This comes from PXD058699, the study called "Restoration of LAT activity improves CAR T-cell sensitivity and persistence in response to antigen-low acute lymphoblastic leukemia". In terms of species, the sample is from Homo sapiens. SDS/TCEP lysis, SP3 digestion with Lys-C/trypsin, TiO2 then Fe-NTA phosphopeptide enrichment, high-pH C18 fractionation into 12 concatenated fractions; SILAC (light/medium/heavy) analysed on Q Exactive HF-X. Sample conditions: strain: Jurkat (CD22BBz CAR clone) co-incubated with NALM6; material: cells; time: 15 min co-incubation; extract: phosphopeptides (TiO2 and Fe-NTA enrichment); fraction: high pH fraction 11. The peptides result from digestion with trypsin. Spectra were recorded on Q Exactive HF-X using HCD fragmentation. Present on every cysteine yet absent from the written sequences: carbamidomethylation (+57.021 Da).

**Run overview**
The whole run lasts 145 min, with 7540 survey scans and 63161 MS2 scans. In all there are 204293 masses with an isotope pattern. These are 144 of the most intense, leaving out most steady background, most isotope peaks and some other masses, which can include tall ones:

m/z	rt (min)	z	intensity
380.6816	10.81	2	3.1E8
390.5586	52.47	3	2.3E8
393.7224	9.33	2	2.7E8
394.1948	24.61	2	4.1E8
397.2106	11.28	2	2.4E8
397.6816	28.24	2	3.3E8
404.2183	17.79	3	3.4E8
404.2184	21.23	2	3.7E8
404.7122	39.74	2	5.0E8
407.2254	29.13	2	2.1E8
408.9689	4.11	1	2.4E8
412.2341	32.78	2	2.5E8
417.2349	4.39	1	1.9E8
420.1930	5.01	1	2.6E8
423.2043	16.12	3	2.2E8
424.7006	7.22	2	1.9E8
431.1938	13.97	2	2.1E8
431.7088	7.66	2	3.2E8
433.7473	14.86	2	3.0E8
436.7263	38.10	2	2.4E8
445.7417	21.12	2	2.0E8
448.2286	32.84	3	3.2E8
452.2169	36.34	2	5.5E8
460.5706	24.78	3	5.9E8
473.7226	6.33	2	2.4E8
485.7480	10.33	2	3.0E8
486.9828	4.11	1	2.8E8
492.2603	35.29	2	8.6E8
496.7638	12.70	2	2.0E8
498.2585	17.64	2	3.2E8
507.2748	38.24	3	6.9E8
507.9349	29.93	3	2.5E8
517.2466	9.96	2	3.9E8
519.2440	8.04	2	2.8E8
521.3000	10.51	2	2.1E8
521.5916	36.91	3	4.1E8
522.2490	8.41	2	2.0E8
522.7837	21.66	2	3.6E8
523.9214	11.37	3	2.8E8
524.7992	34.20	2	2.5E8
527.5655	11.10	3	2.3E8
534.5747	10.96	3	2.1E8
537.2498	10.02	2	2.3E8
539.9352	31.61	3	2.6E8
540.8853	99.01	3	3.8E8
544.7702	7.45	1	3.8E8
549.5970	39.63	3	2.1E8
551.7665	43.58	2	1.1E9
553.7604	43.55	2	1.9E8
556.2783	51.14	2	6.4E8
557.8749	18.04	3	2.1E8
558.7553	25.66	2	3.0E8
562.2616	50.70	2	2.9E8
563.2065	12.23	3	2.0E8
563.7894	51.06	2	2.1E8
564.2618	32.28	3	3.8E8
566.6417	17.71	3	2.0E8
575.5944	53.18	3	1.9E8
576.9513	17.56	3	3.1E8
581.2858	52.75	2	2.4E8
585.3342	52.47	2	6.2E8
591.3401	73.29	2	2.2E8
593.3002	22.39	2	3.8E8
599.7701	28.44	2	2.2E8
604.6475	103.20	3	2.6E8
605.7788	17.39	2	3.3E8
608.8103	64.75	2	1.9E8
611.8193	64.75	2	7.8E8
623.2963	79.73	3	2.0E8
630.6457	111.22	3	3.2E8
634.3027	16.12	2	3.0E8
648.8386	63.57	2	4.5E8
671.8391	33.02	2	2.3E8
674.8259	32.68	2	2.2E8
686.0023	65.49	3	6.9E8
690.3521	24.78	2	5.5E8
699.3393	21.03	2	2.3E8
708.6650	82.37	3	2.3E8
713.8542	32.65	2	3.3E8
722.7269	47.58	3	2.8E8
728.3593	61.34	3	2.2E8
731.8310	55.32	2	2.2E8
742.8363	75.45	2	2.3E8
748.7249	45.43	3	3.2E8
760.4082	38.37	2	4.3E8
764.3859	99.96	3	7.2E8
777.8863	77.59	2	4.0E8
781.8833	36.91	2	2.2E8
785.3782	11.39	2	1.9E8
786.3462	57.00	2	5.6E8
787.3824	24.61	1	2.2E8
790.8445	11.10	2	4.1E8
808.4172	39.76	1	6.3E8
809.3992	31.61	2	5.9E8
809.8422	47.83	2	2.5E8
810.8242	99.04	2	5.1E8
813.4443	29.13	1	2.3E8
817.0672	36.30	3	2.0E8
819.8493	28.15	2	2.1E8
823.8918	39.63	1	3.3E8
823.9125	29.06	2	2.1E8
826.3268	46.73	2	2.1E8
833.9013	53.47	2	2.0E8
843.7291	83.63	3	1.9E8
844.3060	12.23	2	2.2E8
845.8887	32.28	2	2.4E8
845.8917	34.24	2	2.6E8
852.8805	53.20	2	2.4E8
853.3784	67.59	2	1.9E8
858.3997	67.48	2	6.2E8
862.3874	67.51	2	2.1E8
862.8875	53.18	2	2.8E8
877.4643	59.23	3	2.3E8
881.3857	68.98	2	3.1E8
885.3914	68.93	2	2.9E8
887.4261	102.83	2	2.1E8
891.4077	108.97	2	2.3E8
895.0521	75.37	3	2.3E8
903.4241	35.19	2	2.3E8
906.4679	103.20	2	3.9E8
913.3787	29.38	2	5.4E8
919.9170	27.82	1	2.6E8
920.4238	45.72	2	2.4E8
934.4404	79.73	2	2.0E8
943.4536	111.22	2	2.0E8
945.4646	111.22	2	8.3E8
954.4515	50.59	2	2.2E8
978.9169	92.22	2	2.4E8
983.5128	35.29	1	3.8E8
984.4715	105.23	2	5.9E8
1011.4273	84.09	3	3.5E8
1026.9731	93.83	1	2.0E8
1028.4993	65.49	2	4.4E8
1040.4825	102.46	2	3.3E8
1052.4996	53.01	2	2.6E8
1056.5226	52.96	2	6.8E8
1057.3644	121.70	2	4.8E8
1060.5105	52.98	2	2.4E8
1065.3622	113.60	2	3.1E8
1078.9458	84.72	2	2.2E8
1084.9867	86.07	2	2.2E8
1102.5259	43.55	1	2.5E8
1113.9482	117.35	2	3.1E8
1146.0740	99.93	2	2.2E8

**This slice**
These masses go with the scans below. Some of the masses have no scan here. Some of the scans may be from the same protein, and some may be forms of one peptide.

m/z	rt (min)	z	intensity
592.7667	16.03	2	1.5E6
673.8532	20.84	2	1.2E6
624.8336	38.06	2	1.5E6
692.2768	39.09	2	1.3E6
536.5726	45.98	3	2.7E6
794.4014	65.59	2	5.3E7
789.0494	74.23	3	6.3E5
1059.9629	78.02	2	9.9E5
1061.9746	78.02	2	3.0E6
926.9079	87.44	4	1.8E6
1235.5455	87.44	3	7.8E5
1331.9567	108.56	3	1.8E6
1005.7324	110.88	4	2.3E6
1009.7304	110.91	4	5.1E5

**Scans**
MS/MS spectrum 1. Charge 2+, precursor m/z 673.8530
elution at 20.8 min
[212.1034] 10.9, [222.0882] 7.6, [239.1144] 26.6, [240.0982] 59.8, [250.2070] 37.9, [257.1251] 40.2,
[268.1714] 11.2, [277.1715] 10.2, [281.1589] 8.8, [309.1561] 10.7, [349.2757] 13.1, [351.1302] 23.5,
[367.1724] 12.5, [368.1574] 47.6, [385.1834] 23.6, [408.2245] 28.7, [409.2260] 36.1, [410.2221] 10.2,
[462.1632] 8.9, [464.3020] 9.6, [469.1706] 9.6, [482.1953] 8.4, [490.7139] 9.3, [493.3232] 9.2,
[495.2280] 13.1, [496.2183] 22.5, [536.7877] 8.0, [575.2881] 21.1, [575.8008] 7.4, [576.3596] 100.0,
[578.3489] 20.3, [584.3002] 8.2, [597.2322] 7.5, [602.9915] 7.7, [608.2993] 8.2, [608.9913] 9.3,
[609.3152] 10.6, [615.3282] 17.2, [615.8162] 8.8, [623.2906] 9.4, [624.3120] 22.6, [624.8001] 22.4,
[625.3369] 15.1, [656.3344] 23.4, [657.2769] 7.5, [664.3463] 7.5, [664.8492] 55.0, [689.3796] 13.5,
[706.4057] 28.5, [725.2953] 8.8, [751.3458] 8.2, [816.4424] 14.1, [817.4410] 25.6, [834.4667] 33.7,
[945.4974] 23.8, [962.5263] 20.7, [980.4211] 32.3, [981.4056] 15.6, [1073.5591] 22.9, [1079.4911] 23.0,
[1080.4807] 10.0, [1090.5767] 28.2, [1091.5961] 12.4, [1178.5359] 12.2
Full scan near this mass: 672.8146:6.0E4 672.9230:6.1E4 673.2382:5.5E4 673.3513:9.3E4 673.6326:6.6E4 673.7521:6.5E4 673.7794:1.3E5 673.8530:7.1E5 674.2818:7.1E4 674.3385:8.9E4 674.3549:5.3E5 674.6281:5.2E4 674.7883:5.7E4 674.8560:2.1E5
Explained peaks:
- 250.2070: y2
- 349.2757: y3
- 464.3020: y4
- 578.3489: y5
- 706.4057: y6
- 834.4667: y7
- 962.5263: y8
- 1090.5767: y9
- 257.1251: b2
- 385.1834: b3
- 281.1589: y5-NH3++
- 689.3796: y6-NH3
- 817.4410: y7-NH3
- 409.2260: y7-NH3++
- 945.4974: y8-NH3
- 1073.5591: y9-NH3
- 536.7877: y9-H2O++
- 239.1144: b2-H2O
- 240.0982: b2-NH3
- 367.1724: b3-H2O
- 368.1574: b3-NH3
- 495.2280: b4-H2O
- 496.2183: b4-NH3
- 623.2906: b5-H2O
- 751.3458: b6-H2O
- 980.4211: b8-H2O
- 981.4056: b8-NH3
- 1079.4911: b9-H2O
- 1080.4807: b9-NH3
- 664.8492: precursor-H2O++
Shortlist:
- QQQQQQNDVVK[Label:2H(4)] (prob. 99%)
Source protein: Ras-related protein Rab-35 (RAB35, Q15286)

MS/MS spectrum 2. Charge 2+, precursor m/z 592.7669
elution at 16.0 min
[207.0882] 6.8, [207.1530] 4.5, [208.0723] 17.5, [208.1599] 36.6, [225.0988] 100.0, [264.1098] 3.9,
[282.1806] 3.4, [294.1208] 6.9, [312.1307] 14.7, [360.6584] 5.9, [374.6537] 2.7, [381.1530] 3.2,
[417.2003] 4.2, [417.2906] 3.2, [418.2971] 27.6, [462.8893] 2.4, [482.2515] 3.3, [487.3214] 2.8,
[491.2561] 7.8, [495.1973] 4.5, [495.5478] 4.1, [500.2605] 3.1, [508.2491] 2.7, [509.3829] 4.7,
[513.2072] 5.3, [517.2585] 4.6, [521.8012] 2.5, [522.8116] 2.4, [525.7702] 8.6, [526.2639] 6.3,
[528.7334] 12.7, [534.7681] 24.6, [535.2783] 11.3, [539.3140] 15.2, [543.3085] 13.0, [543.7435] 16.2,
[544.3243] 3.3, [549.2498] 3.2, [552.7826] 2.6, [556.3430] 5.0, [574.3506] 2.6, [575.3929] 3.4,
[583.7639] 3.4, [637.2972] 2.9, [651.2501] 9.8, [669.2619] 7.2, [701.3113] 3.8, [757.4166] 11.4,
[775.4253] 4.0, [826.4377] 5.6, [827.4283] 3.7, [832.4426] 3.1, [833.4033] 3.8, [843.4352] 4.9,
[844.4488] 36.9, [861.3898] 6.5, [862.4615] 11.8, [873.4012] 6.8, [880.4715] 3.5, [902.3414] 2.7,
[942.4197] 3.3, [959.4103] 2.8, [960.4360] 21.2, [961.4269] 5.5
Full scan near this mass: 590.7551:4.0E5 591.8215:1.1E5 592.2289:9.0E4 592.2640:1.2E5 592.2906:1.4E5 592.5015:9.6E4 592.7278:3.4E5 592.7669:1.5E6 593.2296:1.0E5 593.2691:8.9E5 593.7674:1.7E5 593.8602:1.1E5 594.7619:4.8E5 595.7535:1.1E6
Explained peaks:
- 208.1599: y2
- 418.2971: y4
- 873.4012: y8
- 960.4360: y9
- 549.2498: y10++
- 225.0988: b2
- 312.1307: b3
- 513.2072: b5
- 487.3214: y5-H3PO4
- 574.3506: y6-H3PO4
- 775.4253: y8-H3PO4
- 862.4615: y9-H3PO4
- 942.4197: y9-H2O
- 500.2605: y10-H3PO4++
- 207.0882: b2-H2O
- 294.1208: b3-H2O
- 381.1530: b4-H2O
- 495.1973: b5-H2O
- 669.2619: b7-H3PO4
- 583.7639: precursor-H2O++
Shortlist:
- SHSSNSS[Phospho]PIGK[Label:2H(4)] (prob. 80%)
- SHSSNS[Phospho]SPIGK[Label:2H(4)] (prob. 20%)
Source protein: Telomere-associated protein RIF1 (RIF1, Q5UIP0)

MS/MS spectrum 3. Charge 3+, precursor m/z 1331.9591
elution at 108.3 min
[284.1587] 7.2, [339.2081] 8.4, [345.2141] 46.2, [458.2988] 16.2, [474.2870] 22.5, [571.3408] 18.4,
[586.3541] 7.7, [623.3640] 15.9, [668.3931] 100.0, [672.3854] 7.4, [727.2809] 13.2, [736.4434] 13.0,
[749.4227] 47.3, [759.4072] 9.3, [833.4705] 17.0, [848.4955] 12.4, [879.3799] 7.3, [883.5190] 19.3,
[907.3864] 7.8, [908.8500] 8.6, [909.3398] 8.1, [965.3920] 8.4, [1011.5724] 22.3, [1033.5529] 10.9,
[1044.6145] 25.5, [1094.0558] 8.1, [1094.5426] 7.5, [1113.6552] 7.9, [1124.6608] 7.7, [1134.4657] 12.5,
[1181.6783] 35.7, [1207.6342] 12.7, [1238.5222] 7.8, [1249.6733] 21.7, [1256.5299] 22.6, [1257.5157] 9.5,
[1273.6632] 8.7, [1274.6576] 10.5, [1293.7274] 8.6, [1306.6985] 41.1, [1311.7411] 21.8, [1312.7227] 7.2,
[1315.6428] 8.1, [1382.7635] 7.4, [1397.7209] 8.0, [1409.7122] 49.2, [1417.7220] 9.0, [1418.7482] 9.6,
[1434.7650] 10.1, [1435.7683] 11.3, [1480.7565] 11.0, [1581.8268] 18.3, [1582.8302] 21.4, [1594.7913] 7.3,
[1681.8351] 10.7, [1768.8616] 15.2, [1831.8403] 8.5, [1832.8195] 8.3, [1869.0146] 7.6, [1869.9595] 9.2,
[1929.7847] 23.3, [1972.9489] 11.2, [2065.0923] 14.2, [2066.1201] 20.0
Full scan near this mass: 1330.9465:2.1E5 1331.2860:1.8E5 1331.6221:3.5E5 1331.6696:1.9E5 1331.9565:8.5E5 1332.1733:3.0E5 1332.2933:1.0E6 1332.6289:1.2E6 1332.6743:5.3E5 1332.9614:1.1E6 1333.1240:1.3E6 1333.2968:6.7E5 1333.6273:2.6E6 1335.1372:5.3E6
Explained peaks:
- 474.2870: y4
- 571.3408: y5
- 668.3931: y6
- 1249.6733: y11
- 1306.6985: y12
- 1434.7650: y13
- 1581.8268: y14
- 2065.0923: y19
- 727.2809: b6
- 908.8500: b16++
- 1929.7847: b17
- 965.3920: b17++
- 1417.7220: y13-NH3
- 1134.4657: b11-H3PO4
- 1435.7683: y13 13C
- 1582.8302: y14 13C
Shortlist:
- TECQAHPGPSS[Phospho]PCAQQLPVSSLFQGPENLQPPPPEK[Label:2H(4)] (prob. 65%)
- TECQAHPGPS[Phospho]SPCAQQLPVSSLFQGPENLQPPPPEK[Label:2H(4)] (prob. 20%)
Source protein: Mitogen-activated protein kinase-binding protein 1 (MAPKBP1, O60336)

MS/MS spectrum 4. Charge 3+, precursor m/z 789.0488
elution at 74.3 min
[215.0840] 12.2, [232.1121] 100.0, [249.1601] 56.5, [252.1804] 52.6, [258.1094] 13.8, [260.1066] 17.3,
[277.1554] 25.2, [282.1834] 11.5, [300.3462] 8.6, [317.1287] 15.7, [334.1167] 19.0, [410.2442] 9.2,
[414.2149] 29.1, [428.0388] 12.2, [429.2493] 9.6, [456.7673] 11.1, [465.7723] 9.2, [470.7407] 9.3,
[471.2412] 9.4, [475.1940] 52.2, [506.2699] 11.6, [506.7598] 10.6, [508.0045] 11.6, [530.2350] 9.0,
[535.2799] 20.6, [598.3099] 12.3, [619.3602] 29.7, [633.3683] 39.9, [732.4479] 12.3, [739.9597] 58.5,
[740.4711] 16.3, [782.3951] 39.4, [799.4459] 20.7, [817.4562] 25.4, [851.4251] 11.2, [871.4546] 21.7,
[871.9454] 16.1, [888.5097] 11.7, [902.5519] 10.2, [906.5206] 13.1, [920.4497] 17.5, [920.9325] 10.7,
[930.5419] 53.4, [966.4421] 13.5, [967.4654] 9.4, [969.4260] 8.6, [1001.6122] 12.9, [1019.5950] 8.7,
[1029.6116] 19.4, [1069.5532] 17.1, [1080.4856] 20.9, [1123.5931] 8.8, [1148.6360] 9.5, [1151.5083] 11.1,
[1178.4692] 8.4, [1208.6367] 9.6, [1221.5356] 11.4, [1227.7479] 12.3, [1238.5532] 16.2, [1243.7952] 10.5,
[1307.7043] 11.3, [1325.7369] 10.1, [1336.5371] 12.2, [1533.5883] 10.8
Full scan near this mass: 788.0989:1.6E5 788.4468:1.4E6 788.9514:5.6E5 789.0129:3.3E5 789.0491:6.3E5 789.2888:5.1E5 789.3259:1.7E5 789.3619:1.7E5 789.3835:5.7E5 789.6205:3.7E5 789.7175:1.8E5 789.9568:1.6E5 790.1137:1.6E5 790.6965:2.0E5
Explained peaks:
- 282.1834: y2
- 410.2442: y3
- 598.3099: y5
- 782.3951: y7
- 475.1940: y8++
- 1178.4692: y10
- 1336.5371: y12
- 633.3683: b5
- 817.4562: b7
- 930.5419: b8
- 465.7723: b8++
- 1029.6116: b9
- 851.4251: y8-H3PO4
- 966.4421: y9-H3PO4
- 1080.4856: y10-H3PO4
- 1151.5083: y11-H3PO4
- 1238.5532: y12-H3PO4
- 799.4459: b7-H2O
- 456.7673: b8-H2O++
- 1001.6122: a9
- 317.1287: int GMQ
Shortlist:
- LR[Label:13C(6)]ELDPSLVSANDS[Phospho]PSGMQTR[Label:13C(6)] (prob. 99%)
Source protein: Telomere-associated protein RIF1 (RIF1, Q5UIP0)

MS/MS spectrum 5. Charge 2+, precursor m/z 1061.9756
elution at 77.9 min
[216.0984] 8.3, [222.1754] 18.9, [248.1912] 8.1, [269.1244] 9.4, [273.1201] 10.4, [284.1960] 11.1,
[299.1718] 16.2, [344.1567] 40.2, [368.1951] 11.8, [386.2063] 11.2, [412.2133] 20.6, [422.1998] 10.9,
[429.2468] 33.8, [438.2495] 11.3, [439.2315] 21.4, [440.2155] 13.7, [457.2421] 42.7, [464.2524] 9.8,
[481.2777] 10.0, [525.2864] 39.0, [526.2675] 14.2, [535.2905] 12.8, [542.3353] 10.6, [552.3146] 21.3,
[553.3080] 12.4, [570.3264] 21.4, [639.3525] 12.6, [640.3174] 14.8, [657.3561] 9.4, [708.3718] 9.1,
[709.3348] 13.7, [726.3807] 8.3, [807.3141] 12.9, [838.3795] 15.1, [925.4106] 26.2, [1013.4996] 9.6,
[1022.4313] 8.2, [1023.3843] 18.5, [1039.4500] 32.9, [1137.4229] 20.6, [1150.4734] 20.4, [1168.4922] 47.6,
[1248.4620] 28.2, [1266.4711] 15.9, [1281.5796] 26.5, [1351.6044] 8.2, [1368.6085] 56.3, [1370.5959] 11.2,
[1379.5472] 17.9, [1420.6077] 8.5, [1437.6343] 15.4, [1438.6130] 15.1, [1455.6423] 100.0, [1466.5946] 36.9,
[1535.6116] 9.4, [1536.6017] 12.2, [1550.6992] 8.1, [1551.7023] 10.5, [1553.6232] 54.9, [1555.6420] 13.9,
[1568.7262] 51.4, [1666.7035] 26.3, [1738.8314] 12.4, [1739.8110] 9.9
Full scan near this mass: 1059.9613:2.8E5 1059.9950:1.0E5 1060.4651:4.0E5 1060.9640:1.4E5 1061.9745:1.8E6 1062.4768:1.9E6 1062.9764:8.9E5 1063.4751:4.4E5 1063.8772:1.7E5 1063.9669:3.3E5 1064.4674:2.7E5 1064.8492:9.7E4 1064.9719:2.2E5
Explained peaks:
- 222.1754: y2
- 438.2495: y4
- 525.2864: y5
- 640.3174: y6
- 807.3141: y7
- 1023.3843: y9
- 1137.4229: y10
- 1266.4711: y11
- 1379.5472: y12
- 1466.5946: y13
- 1553.6232: y14
- 1666.7035: y15
- 344.1567: b4
- 457.2421: b5
- 570.3264: b6
- 657.3561: b7
- 709.3348: y7-H3PO4
- 838.3795: y8-H3PO4
- 925.4106: y9-H3PO4
- 1039.4500: y10-H3PO4
- 1168.4922: y11-H3PO4
- 1248.4620: y11-H2O
- 1281.5796: y12-H3PO4
- 1368.6085: y13-H3PO4
- 1455.6423: y14-H3PO4
- 1535.6116: y14-H2O
- 1536.6017: y14-NH3
- 1568.7262: y15-H3PO4
- 1738.8314: y17-H3PO4
- 269.1244: b3-H2O
- 439.2315: b5-H2O
- 440.2155: b5-NH3
- 552.3146: b6-H2O
- 553.3080: b6-NH3
- 639.3525: b7-H2O
- 726.3807: b8-H2O
- 429.2468: a5
- 542.3353: a6
- 216.0984: int SQ
- 273.1201: int SQG
- 284.1960: int GLL
- 299.1718: int QGL
- 386.2063: int SQGL
Shortlist:
- ASQGLLSSIENSES[Phospho]DSSEAK[Label:2H(4)] (prob. 98%)
Source protein: Telomere-associated protein RIF1 (RIF1, Q5UIP0)

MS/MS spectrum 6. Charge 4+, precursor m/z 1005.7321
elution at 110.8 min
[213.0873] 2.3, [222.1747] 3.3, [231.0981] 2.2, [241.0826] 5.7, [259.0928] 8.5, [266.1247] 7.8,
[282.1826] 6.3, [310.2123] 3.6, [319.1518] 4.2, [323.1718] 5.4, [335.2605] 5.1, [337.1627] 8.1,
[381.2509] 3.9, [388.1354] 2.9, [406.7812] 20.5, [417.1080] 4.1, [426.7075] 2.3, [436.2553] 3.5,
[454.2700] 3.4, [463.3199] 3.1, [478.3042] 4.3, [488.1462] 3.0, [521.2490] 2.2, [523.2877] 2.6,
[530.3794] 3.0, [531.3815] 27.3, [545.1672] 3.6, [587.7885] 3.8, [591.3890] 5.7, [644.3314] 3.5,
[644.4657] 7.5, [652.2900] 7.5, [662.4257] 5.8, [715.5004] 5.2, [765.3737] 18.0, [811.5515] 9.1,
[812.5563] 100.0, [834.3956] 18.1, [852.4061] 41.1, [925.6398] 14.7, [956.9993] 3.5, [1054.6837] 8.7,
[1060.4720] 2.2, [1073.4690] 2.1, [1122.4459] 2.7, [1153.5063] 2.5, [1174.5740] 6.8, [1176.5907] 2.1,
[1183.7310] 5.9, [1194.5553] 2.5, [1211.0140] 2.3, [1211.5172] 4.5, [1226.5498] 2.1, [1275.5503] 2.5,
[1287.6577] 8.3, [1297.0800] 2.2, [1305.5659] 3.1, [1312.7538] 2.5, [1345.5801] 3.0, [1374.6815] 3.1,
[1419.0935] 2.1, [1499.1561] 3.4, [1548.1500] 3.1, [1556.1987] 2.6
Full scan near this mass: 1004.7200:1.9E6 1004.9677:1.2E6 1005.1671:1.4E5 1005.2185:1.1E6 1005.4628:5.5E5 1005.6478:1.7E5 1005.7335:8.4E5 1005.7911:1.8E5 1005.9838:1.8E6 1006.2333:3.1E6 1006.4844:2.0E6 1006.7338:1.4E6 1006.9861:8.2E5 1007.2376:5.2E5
Explained peaks:
- 222.1747: y2
- 335.2605: y3
- 531.3815: y5
- 644.4657: y6
- 715.5004: y7
- 812.5563: y8
- 406.7812: y8++
- 925.6398: y9
- 463.3199: y9++
- 1054.6837: y10
- 1183.7310: y11
- 266.1247: b2
- 337.1627: b3
- 521.2490: b5
- 652.2900: b6
- 765.3737: b7
- 852.4061: b8
- 426.7075: b8++
- 1174.5740: b12
- 587.7885: b12++
- 1287.6577: b13
- 644.3314: b13++
- 1374.6815: b14
- 1060.4720: b20++
- 1153.5063: b22++
- 1211.0140: b23++
- 1275.5503: b24++
- 1419.0935: b27++
- 1548.1500: b29++
- 319.1518: b3-H2O
- 834.3956: b8-H2O
- 1226.5498: b24-H3PO4++
- 1345.5801: b26-H2O++
- 1499.1561: b29-H3PO4++
- 213.0873: int TE-H2O
- 231.0981: int TE
- 241.0826: int EE-H2O
- 259.0928: int EE
- 282.1826: int PAL
- 310.2123: int LPV
- 323.1718: int PGPA
- 381.2509: int ALPV
- 388.1354: int EEE
- 436.2553: int PGPAL
- 478.3042: int PALPV
- 523.2877: int PGPALS
- 591.3890: int PALPVL
- 1211.5172: b23++ 13C
Shortlist:
- HQAPSMLSPGPALSS[Phospho]DSDK[Label:2H(4)]EGEDEGTEEELPALPVLAK[Label:2H(4)] (prob. 45%)
- HQAPSMLSPGPALSSDS[Phospho]DK[Label:2H(4)]EGEDEGTEEELPALPVLAK[Label:2H(4)] (prob. 40%)
- HQAPSMLSPGPALS[Phospho]SDSDK[Label:2H(4)]EGEDEGTEEELPALPVLAK[Label:2H(4)] (prob. 15%)
Source protein: Mitogen-activated protein kinase-binding protein 1 (MAPKBP1, O60336)

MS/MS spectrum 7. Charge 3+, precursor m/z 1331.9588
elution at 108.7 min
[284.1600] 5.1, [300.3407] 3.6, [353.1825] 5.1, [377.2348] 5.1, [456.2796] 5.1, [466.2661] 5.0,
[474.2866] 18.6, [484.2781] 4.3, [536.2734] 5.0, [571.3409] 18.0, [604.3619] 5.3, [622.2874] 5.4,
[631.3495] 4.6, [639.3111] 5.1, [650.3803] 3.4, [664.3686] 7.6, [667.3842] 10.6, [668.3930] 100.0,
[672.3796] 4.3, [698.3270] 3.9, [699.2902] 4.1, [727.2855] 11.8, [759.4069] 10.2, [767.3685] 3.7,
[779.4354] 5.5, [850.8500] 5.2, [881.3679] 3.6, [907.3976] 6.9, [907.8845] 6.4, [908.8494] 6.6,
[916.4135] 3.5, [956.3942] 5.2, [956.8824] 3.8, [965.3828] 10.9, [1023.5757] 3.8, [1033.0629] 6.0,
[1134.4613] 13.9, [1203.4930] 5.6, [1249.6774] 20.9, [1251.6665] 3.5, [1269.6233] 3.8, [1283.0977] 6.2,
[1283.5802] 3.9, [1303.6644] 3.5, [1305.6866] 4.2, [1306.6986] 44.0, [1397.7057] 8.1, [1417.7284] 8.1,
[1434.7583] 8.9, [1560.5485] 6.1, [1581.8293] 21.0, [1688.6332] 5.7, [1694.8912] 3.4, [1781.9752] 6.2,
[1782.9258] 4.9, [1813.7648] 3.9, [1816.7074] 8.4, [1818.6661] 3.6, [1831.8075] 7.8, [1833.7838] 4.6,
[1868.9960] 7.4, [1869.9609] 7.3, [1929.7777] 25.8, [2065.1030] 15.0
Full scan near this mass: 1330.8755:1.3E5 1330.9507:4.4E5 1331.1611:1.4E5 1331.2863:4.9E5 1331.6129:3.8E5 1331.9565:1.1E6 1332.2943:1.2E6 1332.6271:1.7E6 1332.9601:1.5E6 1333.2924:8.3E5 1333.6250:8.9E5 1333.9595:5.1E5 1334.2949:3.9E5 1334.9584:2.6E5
Explained peaks:
- 377.2348: y3
- 474.2866: y4
- 571.3409: y5
- 668.3930: y6
- 1023.5757: y9
- 1249.6774: y11
- 1306.6986: y12
- 1434.7583: y13
- 1581.8293: y14
- 1694.8912: y15
- 1868.9960: y17
- 2065.1030: y19
- 1033.0629: y19++
- 727.2855: b6
- 881.3679: b8
- 1560.5485: b14
- 1688.6332: b15
- 1816.7074: b16
- 908.8494: b16++
- 1929.7777: b17
- 965.3828: b17++
- 456.2796: y4-H2O
- 650.3803: y6-H2O
- 779.4354: y7-NH3
- 1417.7284: y13-NH3
- 1134.4613: b11-H3PO4
- 1831.8075: b17-H3PO4
- 916.4135: b17-H3PO4++
- 956.3942: b17-H2O++
- 956.8824: b17-NH3++
- 699.2902: a6
- 284.1600: int PVS
- 484.2781: int PVSSL
- 631.3495: int PVSSLF
- 698.3270: int PCAQQL
Shortlist:
- TECQAHPGPSS[Phospho]PCAQQLPVSSLFQGPENLQPPPPEK[Label:2H(4)] (prob. 75%)
- TECQAHPGPS[Phospho]SPCAQQLPVSSLFQGPENLQPPPPEK[Label:2H(4)] (prob. 20%)
Source protein: Mitogen-activated protein kinase-binding protein 1 (MAPKBP1, O60336)

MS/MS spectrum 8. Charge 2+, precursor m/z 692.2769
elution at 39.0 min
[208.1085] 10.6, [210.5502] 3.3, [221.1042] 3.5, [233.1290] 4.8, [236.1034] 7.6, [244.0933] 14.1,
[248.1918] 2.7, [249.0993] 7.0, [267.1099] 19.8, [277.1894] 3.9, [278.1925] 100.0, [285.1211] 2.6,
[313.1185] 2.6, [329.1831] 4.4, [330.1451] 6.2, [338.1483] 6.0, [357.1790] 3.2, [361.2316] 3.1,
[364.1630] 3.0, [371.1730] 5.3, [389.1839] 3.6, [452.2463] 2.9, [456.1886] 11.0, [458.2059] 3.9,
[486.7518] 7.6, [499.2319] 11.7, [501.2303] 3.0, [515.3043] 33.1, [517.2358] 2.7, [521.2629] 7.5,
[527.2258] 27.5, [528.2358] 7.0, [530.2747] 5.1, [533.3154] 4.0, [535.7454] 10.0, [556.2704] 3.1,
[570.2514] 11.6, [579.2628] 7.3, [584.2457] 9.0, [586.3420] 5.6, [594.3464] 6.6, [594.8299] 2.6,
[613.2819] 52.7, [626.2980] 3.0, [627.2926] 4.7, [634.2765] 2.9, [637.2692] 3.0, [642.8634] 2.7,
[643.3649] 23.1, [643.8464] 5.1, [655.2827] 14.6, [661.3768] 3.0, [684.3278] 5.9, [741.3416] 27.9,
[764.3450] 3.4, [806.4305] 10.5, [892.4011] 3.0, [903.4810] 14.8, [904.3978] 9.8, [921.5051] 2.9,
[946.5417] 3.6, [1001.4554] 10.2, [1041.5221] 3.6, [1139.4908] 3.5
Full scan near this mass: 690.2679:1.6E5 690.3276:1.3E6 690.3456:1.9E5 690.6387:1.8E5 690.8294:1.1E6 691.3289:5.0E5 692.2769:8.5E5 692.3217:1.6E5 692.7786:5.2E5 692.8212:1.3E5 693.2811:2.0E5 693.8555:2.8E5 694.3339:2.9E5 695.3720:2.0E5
Explained peaks:
- 278.1925: y2
- 613.2819: y5
- 684.3278: y6
- 741.3416: y7
- 371.1730: y7++
- 904.3978: y8
- 1001.4554: y9
- 501.2303: y9++
- 361.2316: y3-H3PO4
- 515.3043: y5-H3PO4
- 586.3420: y6-H3PO4
- 643.3649: y7-H3PO4
- 806.4305: y8-H3PO4
- 903.4810: y9-H3PO4
- 452.2463: y9-H3PO4++
- 535.7454: y10-H3PO4++
- 579.2628: y11-H3PO4++
- 285.1211: b4-H3PO4
- 389.1839: int PYGA
Shortlist:
- GASS[Phospho]PYGAPGT[Phospho]PR[Label:13C(6)] (prob. 95%)
- GAS[Phospho]SPYGAPGT[Phospho]PR[Label:13C(6)] (prob. 5%)
Source protein: Telomere-associated protein RIF1 (RIF1, Q5UIP0)

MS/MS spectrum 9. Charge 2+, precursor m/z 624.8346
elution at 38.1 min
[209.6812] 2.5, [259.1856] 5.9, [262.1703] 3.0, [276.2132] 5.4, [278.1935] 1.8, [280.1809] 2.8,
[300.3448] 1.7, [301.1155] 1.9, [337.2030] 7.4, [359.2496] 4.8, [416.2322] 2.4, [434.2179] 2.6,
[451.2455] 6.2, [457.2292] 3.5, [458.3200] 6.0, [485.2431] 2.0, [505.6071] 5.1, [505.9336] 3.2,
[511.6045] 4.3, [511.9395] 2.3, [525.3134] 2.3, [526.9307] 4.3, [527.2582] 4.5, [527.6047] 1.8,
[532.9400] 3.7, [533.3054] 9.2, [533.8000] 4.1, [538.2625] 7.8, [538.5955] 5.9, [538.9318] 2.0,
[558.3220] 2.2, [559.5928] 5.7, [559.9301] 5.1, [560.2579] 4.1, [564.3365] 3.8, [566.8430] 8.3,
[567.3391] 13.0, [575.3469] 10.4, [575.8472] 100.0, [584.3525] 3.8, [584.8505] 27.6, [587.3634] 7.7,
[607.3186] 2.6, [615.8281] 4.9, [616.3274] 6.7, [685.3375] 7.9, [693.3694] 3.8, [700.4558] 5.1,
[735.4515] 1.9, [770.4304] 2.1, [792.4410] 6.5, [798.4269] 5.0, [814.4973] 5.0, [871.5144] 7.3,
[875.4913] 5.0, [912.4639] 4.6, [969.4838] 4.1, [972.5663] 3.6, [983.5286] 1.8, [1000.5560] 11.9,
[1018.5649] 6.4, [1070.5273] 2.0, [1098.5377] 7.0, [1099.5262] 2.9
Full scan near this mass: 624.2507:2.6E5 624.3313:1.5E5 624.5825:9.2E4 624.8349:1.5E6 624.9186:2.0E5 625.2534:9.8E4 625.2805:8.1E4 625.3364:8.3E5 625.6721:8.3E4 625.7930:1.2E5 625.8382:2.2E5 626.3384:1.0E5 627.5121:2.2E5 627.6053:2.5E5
Explained peaks:
- 280.1809: y2
- 337.2030: y3
- 451.2455: y4
- 564.3365: y5
- 693.3694: y6
- 792.4410: y7
- 276.2132: b2
- 457.2292: b3
- 685.3375: b5
- 798.4269: b6
- 912.4639: b7
- 969.4838: b8
- 485.2431: b8++
- 1098.5377: b9
- 262.1703: y2-H2O
- 434.2179: y4-NH3
- 875.4913: y8-H3PO4
- 259.1856: b2-NH3
- 359.2496: b3-H3PO4
- 458.3200: b4-H3PO4
- 587.3634: b5-H3PO4
- 700.4558: b6-H3PO4
- 814.4973: b7-H3PO4
- 871.5144: b8-H3PO4
- 1000.5560: b9-H3PO4
- 770.4304: a6
- 575.8472: precursor-H3PO4++
- 615.8281: precursor-H2O++
- 616.3274: precursor-NH3++
- 301.1155: int NGE
Shortlist:
- IR[Label:13C(6)]T[Phospho]VEINGEK[Label:2H(4)] (prob. 99%)
Source protein: Ras-related protein Rab-35 (RAB35, Q15286)

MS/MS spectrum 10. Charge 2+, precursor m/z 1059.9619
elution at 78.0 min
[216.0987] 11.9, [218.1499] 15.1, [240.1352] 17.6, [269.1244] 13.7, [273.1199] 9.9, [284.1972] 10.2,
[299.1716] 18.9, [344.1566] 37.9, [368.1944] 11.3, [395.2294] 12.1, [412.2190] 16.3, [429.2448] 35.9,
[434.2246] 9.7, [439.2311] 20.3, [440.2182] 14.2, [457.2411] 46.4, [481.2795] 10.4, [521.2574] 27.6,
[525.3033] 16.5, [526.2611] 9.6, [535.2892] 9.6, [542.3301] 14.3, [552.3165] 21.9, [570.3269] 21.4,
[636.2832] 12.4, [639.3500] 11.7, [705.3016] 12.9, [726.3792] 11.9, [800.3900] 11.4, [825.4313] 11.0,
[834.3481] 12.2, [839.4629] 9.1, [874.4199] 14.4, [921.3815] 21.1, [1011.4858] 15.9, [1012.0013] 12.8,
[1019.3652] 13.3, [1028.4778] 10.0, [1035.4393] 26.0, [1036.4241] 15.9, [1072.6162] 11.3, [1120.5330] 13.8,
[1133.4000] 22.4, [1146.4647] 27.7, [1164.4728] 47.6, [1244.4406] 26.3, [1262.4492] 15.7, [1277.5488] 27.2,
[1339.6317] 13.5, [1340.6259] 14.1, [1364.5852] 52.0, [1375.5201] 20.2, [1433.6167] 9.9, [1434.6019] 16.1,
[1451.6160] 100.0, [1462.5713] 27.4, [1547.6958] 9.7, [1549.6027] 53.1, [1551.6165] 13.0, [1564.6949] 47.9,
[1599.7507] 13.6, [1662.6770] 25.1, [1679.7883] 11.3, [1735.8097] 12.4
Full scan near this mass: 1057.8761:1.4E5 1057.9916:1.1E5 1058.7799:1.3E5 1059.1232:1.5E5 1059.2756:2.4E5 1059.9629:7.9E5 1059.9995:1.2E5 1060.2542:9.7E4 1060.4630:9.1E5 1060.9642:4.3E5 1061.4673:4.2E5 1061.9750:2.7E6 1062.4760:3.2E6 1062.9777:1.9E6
Compared with scan 5, the neutral mass is about 4.03 Da lighter. The peaks in common include scan 5's b4, b5 and b6. Shifted by that mass: that scan's y2 to 218.1499, y4 to 434.2246, y5 to 521.2574, y6 to 636.2832, y9 to 1019.3652.
Explained peaks:
- 218.1499: y2
- 434.2246: y4
- 521.2574: y5
- 636.2832: y6
- 1019.3652: y9
- 1133.4000: y10
- 1262.4492: y11
- 1375.5201: y12
- 1462.5713: y13
- 1549.6027: y14
- 1662.6770: y15
- 344.1566: b4
- 457.2411: b5
- 570.3269: b6
- 705.3016: y7-H3PO4
- 834.3481: y8-H3PO4
- 921.3815: y9-H3PO4
- 1164.4728: y11-H3PO4
- 1244.4406: y11-H2O
- 1277.5488: y12-H3PO4
- 1364.5852: y13-H3PO4
- 1451.6160: y14-H3PO4
- 1564.6949: y15-H3PO4
- 269.1244: b3-H2O
- 439.2311: b5-H2O
- 440.2182: b5-NH3
- 552.3165: b6-H2O
- 639.3500: b7-H2O
- 726.3792: b8-H2O
- 839.4629: b9-H2O
- 429.2448: a5
- 542.3301: a6
- 216.0987: int SQ
- 273.1199: int SQG
- 284.1972: int GLL
- 299.1716: int QGL
Shortlist:
- ASQGLLSSIENSES[Phospho]DSSEAK (prob. 98%)
Source protein: Telomere-associated protein RIF1 (RIF1, Q5UIP0)

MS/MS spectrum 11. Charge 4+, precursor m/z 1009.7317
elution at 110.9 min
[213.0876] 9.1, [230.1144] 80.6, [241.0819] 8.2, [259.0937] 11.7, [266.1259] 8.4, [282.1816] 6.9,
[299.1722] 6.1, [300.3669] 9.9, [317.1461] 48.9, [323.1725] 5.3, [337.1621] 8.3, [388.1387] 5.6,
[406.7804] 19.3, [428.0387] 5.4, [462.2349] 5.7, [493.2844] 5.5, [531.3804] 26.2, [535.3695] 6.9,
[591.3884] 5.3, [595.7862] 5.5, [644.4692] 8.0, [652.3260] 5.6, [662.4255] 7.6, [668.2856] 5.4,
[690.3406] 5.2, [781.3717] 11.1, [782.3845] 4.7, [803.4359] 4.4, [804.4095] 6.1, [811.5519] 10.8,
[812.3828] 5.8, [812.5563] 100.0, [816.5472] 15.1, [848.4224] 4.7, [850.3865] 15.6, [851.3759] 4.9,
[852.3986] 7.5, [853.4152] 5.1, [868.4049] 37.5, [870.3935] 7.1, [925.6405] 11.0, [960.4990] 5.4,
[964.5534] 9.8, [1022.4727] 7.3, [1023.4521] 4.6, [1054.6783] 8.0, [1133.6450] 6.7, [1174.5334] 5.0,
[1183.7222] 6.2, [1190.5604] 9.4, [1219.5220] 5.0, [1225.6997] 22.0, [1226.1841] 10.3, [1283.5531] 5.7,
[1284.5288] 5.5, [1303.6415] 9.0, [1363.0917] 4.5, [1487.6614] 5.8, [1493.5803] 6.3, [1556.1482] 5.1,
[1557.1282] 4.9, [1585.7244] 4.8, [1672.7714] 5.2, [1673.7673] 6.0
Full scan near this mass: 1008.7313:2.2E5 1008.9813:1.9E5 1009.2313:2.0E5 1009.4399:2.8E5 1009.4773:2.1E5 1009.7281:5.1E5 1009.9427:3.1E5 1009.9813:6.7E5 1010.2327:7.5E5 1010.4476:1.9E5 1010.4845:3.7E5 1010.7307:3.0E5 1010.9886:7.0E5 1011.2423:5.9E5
Explained peaks:
- 531.3804: y5
- 644.4692: y6
- 812.5563: y8
- 406.7804: y8++
- 925.6405: y9
- 1054.6783: y10
- 1183.7222: y11
- 266.1259: b2
- 337.1621: b3
- 668.2856: b6
- 781.3717: b7
- 868.4049: b8
- 1022.4727: b10
- 1190.5604: b12
- 595.7862: b12++
- 1303.6415: b13
- 652.3260: b13++
- 1283.5531: b24++
- 1556.1482: b29++
- 850.3865: b8-H2O
- 851.3759: b8-NH3
- 241.0819: int EE-H2O
- 259.0937: int EE
- 282.1816: int PAL
- 323.1725: int PGPA
- 388.1387: int EEE
- 591.3884: int PALPVL
Shortlist:
- HQAPSM[Oxidation]LSPGPALSS[Phospho]DSDK[Label:2H(4)]EGEDEGTEEELPALPVLAK[Label:2H(4)] (prob. 30%)
- HQAPSM[Oxidation]LSPGPALSSDS[Phospho]DK[Label:2H(4)]EGEDEGTEEELPALPVLAK[Label:2H(4)] (prob. 30%)
- HQAPSM[Oxidation]LSPGPALS[Phospho]SDSDK[Label:2H(4)]EGEDEGTEEELPALPVLAK[Label:2H(4)] (prob. 15%)
- HQAPSM[Oxidation]LSPGPALSSDSDK[Label:2H(4)]EGEDEGT[Phospho]EEELPALPVLAK[Label:2H(4)] (prob. 10%)
Source protein: Mitogen-activated protein kinase-binding protein 1 (MAPKBP1, O60336)

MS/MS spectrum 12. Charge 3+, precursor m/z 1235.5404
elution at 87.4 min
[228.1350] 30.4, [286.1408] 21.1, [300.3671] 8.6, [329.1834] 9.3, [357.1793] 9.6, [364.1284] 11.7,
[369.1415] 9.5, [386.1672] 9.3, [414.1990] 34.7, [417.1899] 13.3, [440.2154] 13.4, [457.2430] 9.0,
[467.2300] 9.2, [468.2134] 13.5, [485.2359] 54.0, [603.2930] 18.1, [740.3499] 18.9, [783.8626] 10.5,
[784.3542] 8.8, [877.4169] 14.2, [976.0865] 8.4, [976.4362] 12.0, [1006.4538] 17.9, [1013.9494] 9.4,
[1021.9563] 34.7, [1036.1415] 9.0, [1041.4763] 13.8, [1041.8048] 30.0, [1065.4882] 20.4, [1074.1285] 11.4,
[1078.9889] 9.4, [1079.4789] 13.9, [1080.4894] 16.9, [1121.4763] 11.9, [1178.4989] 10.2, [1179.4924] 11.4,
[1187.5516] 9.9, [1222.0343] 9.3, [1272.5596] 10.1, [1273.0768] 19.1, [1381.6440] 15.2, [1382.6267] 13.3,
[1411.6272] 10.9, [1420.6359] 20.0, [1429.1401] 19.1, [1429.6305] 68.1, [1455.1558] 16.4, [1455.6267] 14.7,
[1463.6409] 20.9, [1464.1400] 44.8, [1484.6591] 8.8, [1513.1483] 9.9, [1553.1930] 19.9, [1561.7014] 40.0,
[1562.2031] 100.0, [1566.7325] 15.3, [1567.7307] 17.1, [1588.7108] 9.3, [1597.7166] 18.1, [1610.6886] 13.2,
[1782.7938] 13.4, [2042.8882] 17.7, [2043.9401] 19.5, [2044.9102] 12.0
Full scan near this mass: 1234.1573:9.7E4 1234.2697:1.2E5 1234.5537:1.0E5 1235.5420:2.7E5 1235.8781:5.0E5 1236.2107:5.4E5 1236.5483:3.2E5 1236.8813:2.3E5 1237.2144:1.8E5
Explained peaks:
- 417.1899: y3
- 603.2930: y5
- 740.3499: y6
- 877.4169: y7
- 1006.4538: y8
- 1121.4763: y9
- 1381.6440: y11
- 1566.7325: y13
- 783.8626: y13++
- 1782.7938: y15
- 2042.8882: y17
- 1021.9563: y17++
- 1078.9889: y18++
- 1222.0343: y21++
- 1272.5596: y22++
- 1429.1401: y25++
- 1610.6886: y28++
- 286.1408: b3
- 414.1990: b4
- 485.2359: b5
- 1420.6359: y25-NH3++
- 1463.6409: y26-H3PO4++
- 1513.1483: y27-H3PO4++
- 1561.7014: y28-H3PO4++
- 467.2300: b5-H2O
- 468.2134: b5-NH3
- 457.2430: a5
- 228.1350: int VQ
- 364.1284: int PVS[Phospho]
- 1464.1400: y26-H3PO4++ 13C
- 1562.2031: y28-H3PO4++ 13C
- 1567.7307: y13 13C
Shortlist:
- ADVQAPVS[Phospho]PSETSQANPYSEGQFLDEHHSVNFH (prob. 95%)
Source protein: Telomere-associated protein RIF1 (RIF1, Q5UIP0)

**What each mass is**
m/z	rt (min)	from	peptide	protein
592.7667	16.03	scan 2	SHSSNSS[Phospho]PIGK[Label:2H(4)] (site uncertain)	RIF1
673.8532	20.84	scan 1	QQQQQQNDVVK[Label:2H(4)]	RAB35
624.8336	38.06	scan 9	IR[Label:13C(6)]T[Phospho]VEINGEK[Label:2H(4)]	RAB35
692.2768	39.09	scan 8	GASS[Phospho]PYGAPGT[Phospho]PR[Label:13C(6)] (site uncertain)	RIF1
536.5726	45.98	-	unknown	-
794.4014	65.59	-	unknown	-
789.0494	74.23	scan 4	LR[Label:13C(6)]ELDPSLVSANDS[Phospho]PSGMQTR[Label:13C(6)]	RIF1
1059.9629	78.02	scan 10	ASQGLLSSIENSES[Phospho]DSSEAK	RIF1
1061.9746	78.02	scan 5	ASQGLLSSIENSES[Phospho]DSSEAK[Label:2H(4)]	RIF1
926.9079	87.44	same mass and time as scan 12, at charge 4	ADVQAPVS[Phospho]PSETSQANPYSEGQFLDEHHSVNFH	RIF1
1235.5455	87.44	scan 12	ADVQAPVS[Phospho]PSETSQANPYSEGQFLDEHHSVNFH	RIF1
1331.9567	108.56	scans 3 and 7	TECQAHPGPSS[Phospho]PCAQQLPVSSLFQGPENLQPPPPEK[Label:2H(4)] (site uncertain)	MAPKBP1
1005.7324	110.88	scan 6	HQAPSMLSPGPALSS[Phospho]DSDK[Label:2H(4)]EGEDEGTEEELPALPVLAK[Label:2H(4)] (site uncertain)	MAPKBP1
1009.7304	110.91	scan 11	HQAPSM[Oxidation]LSPGPALSS[Phospho]DSDK[Label:2H(4)]EGEDEGTEEELPALPVLAK[Label:2H(4)] (site uncertain)	MAPKBP1

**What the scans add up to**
- Scans 1 and 9: 2 peptides of Ras-related protein Rab-35 (RAB35, Q15286). These scans cover residues 47-56 and 179-189 of its 201 residues.
- Scans 2, 4, 5, 8, 10 and 12: 5 peptides of Telomere-associated protein RIF1 (RIF1, Q5UIP0). These scans cover residues 399-411, 1541-1560, 1765-1797, 2148-2168 and 2228-2238 of its 2472 residues.
- Scans 3, 6, 7 and 11: 2 peptides of Mitogen-activated protein kinase-binding protein 1 (MAPKBP1, O60336). These scans cover residues 771-808 and 1357-1392 of its 1514 residues.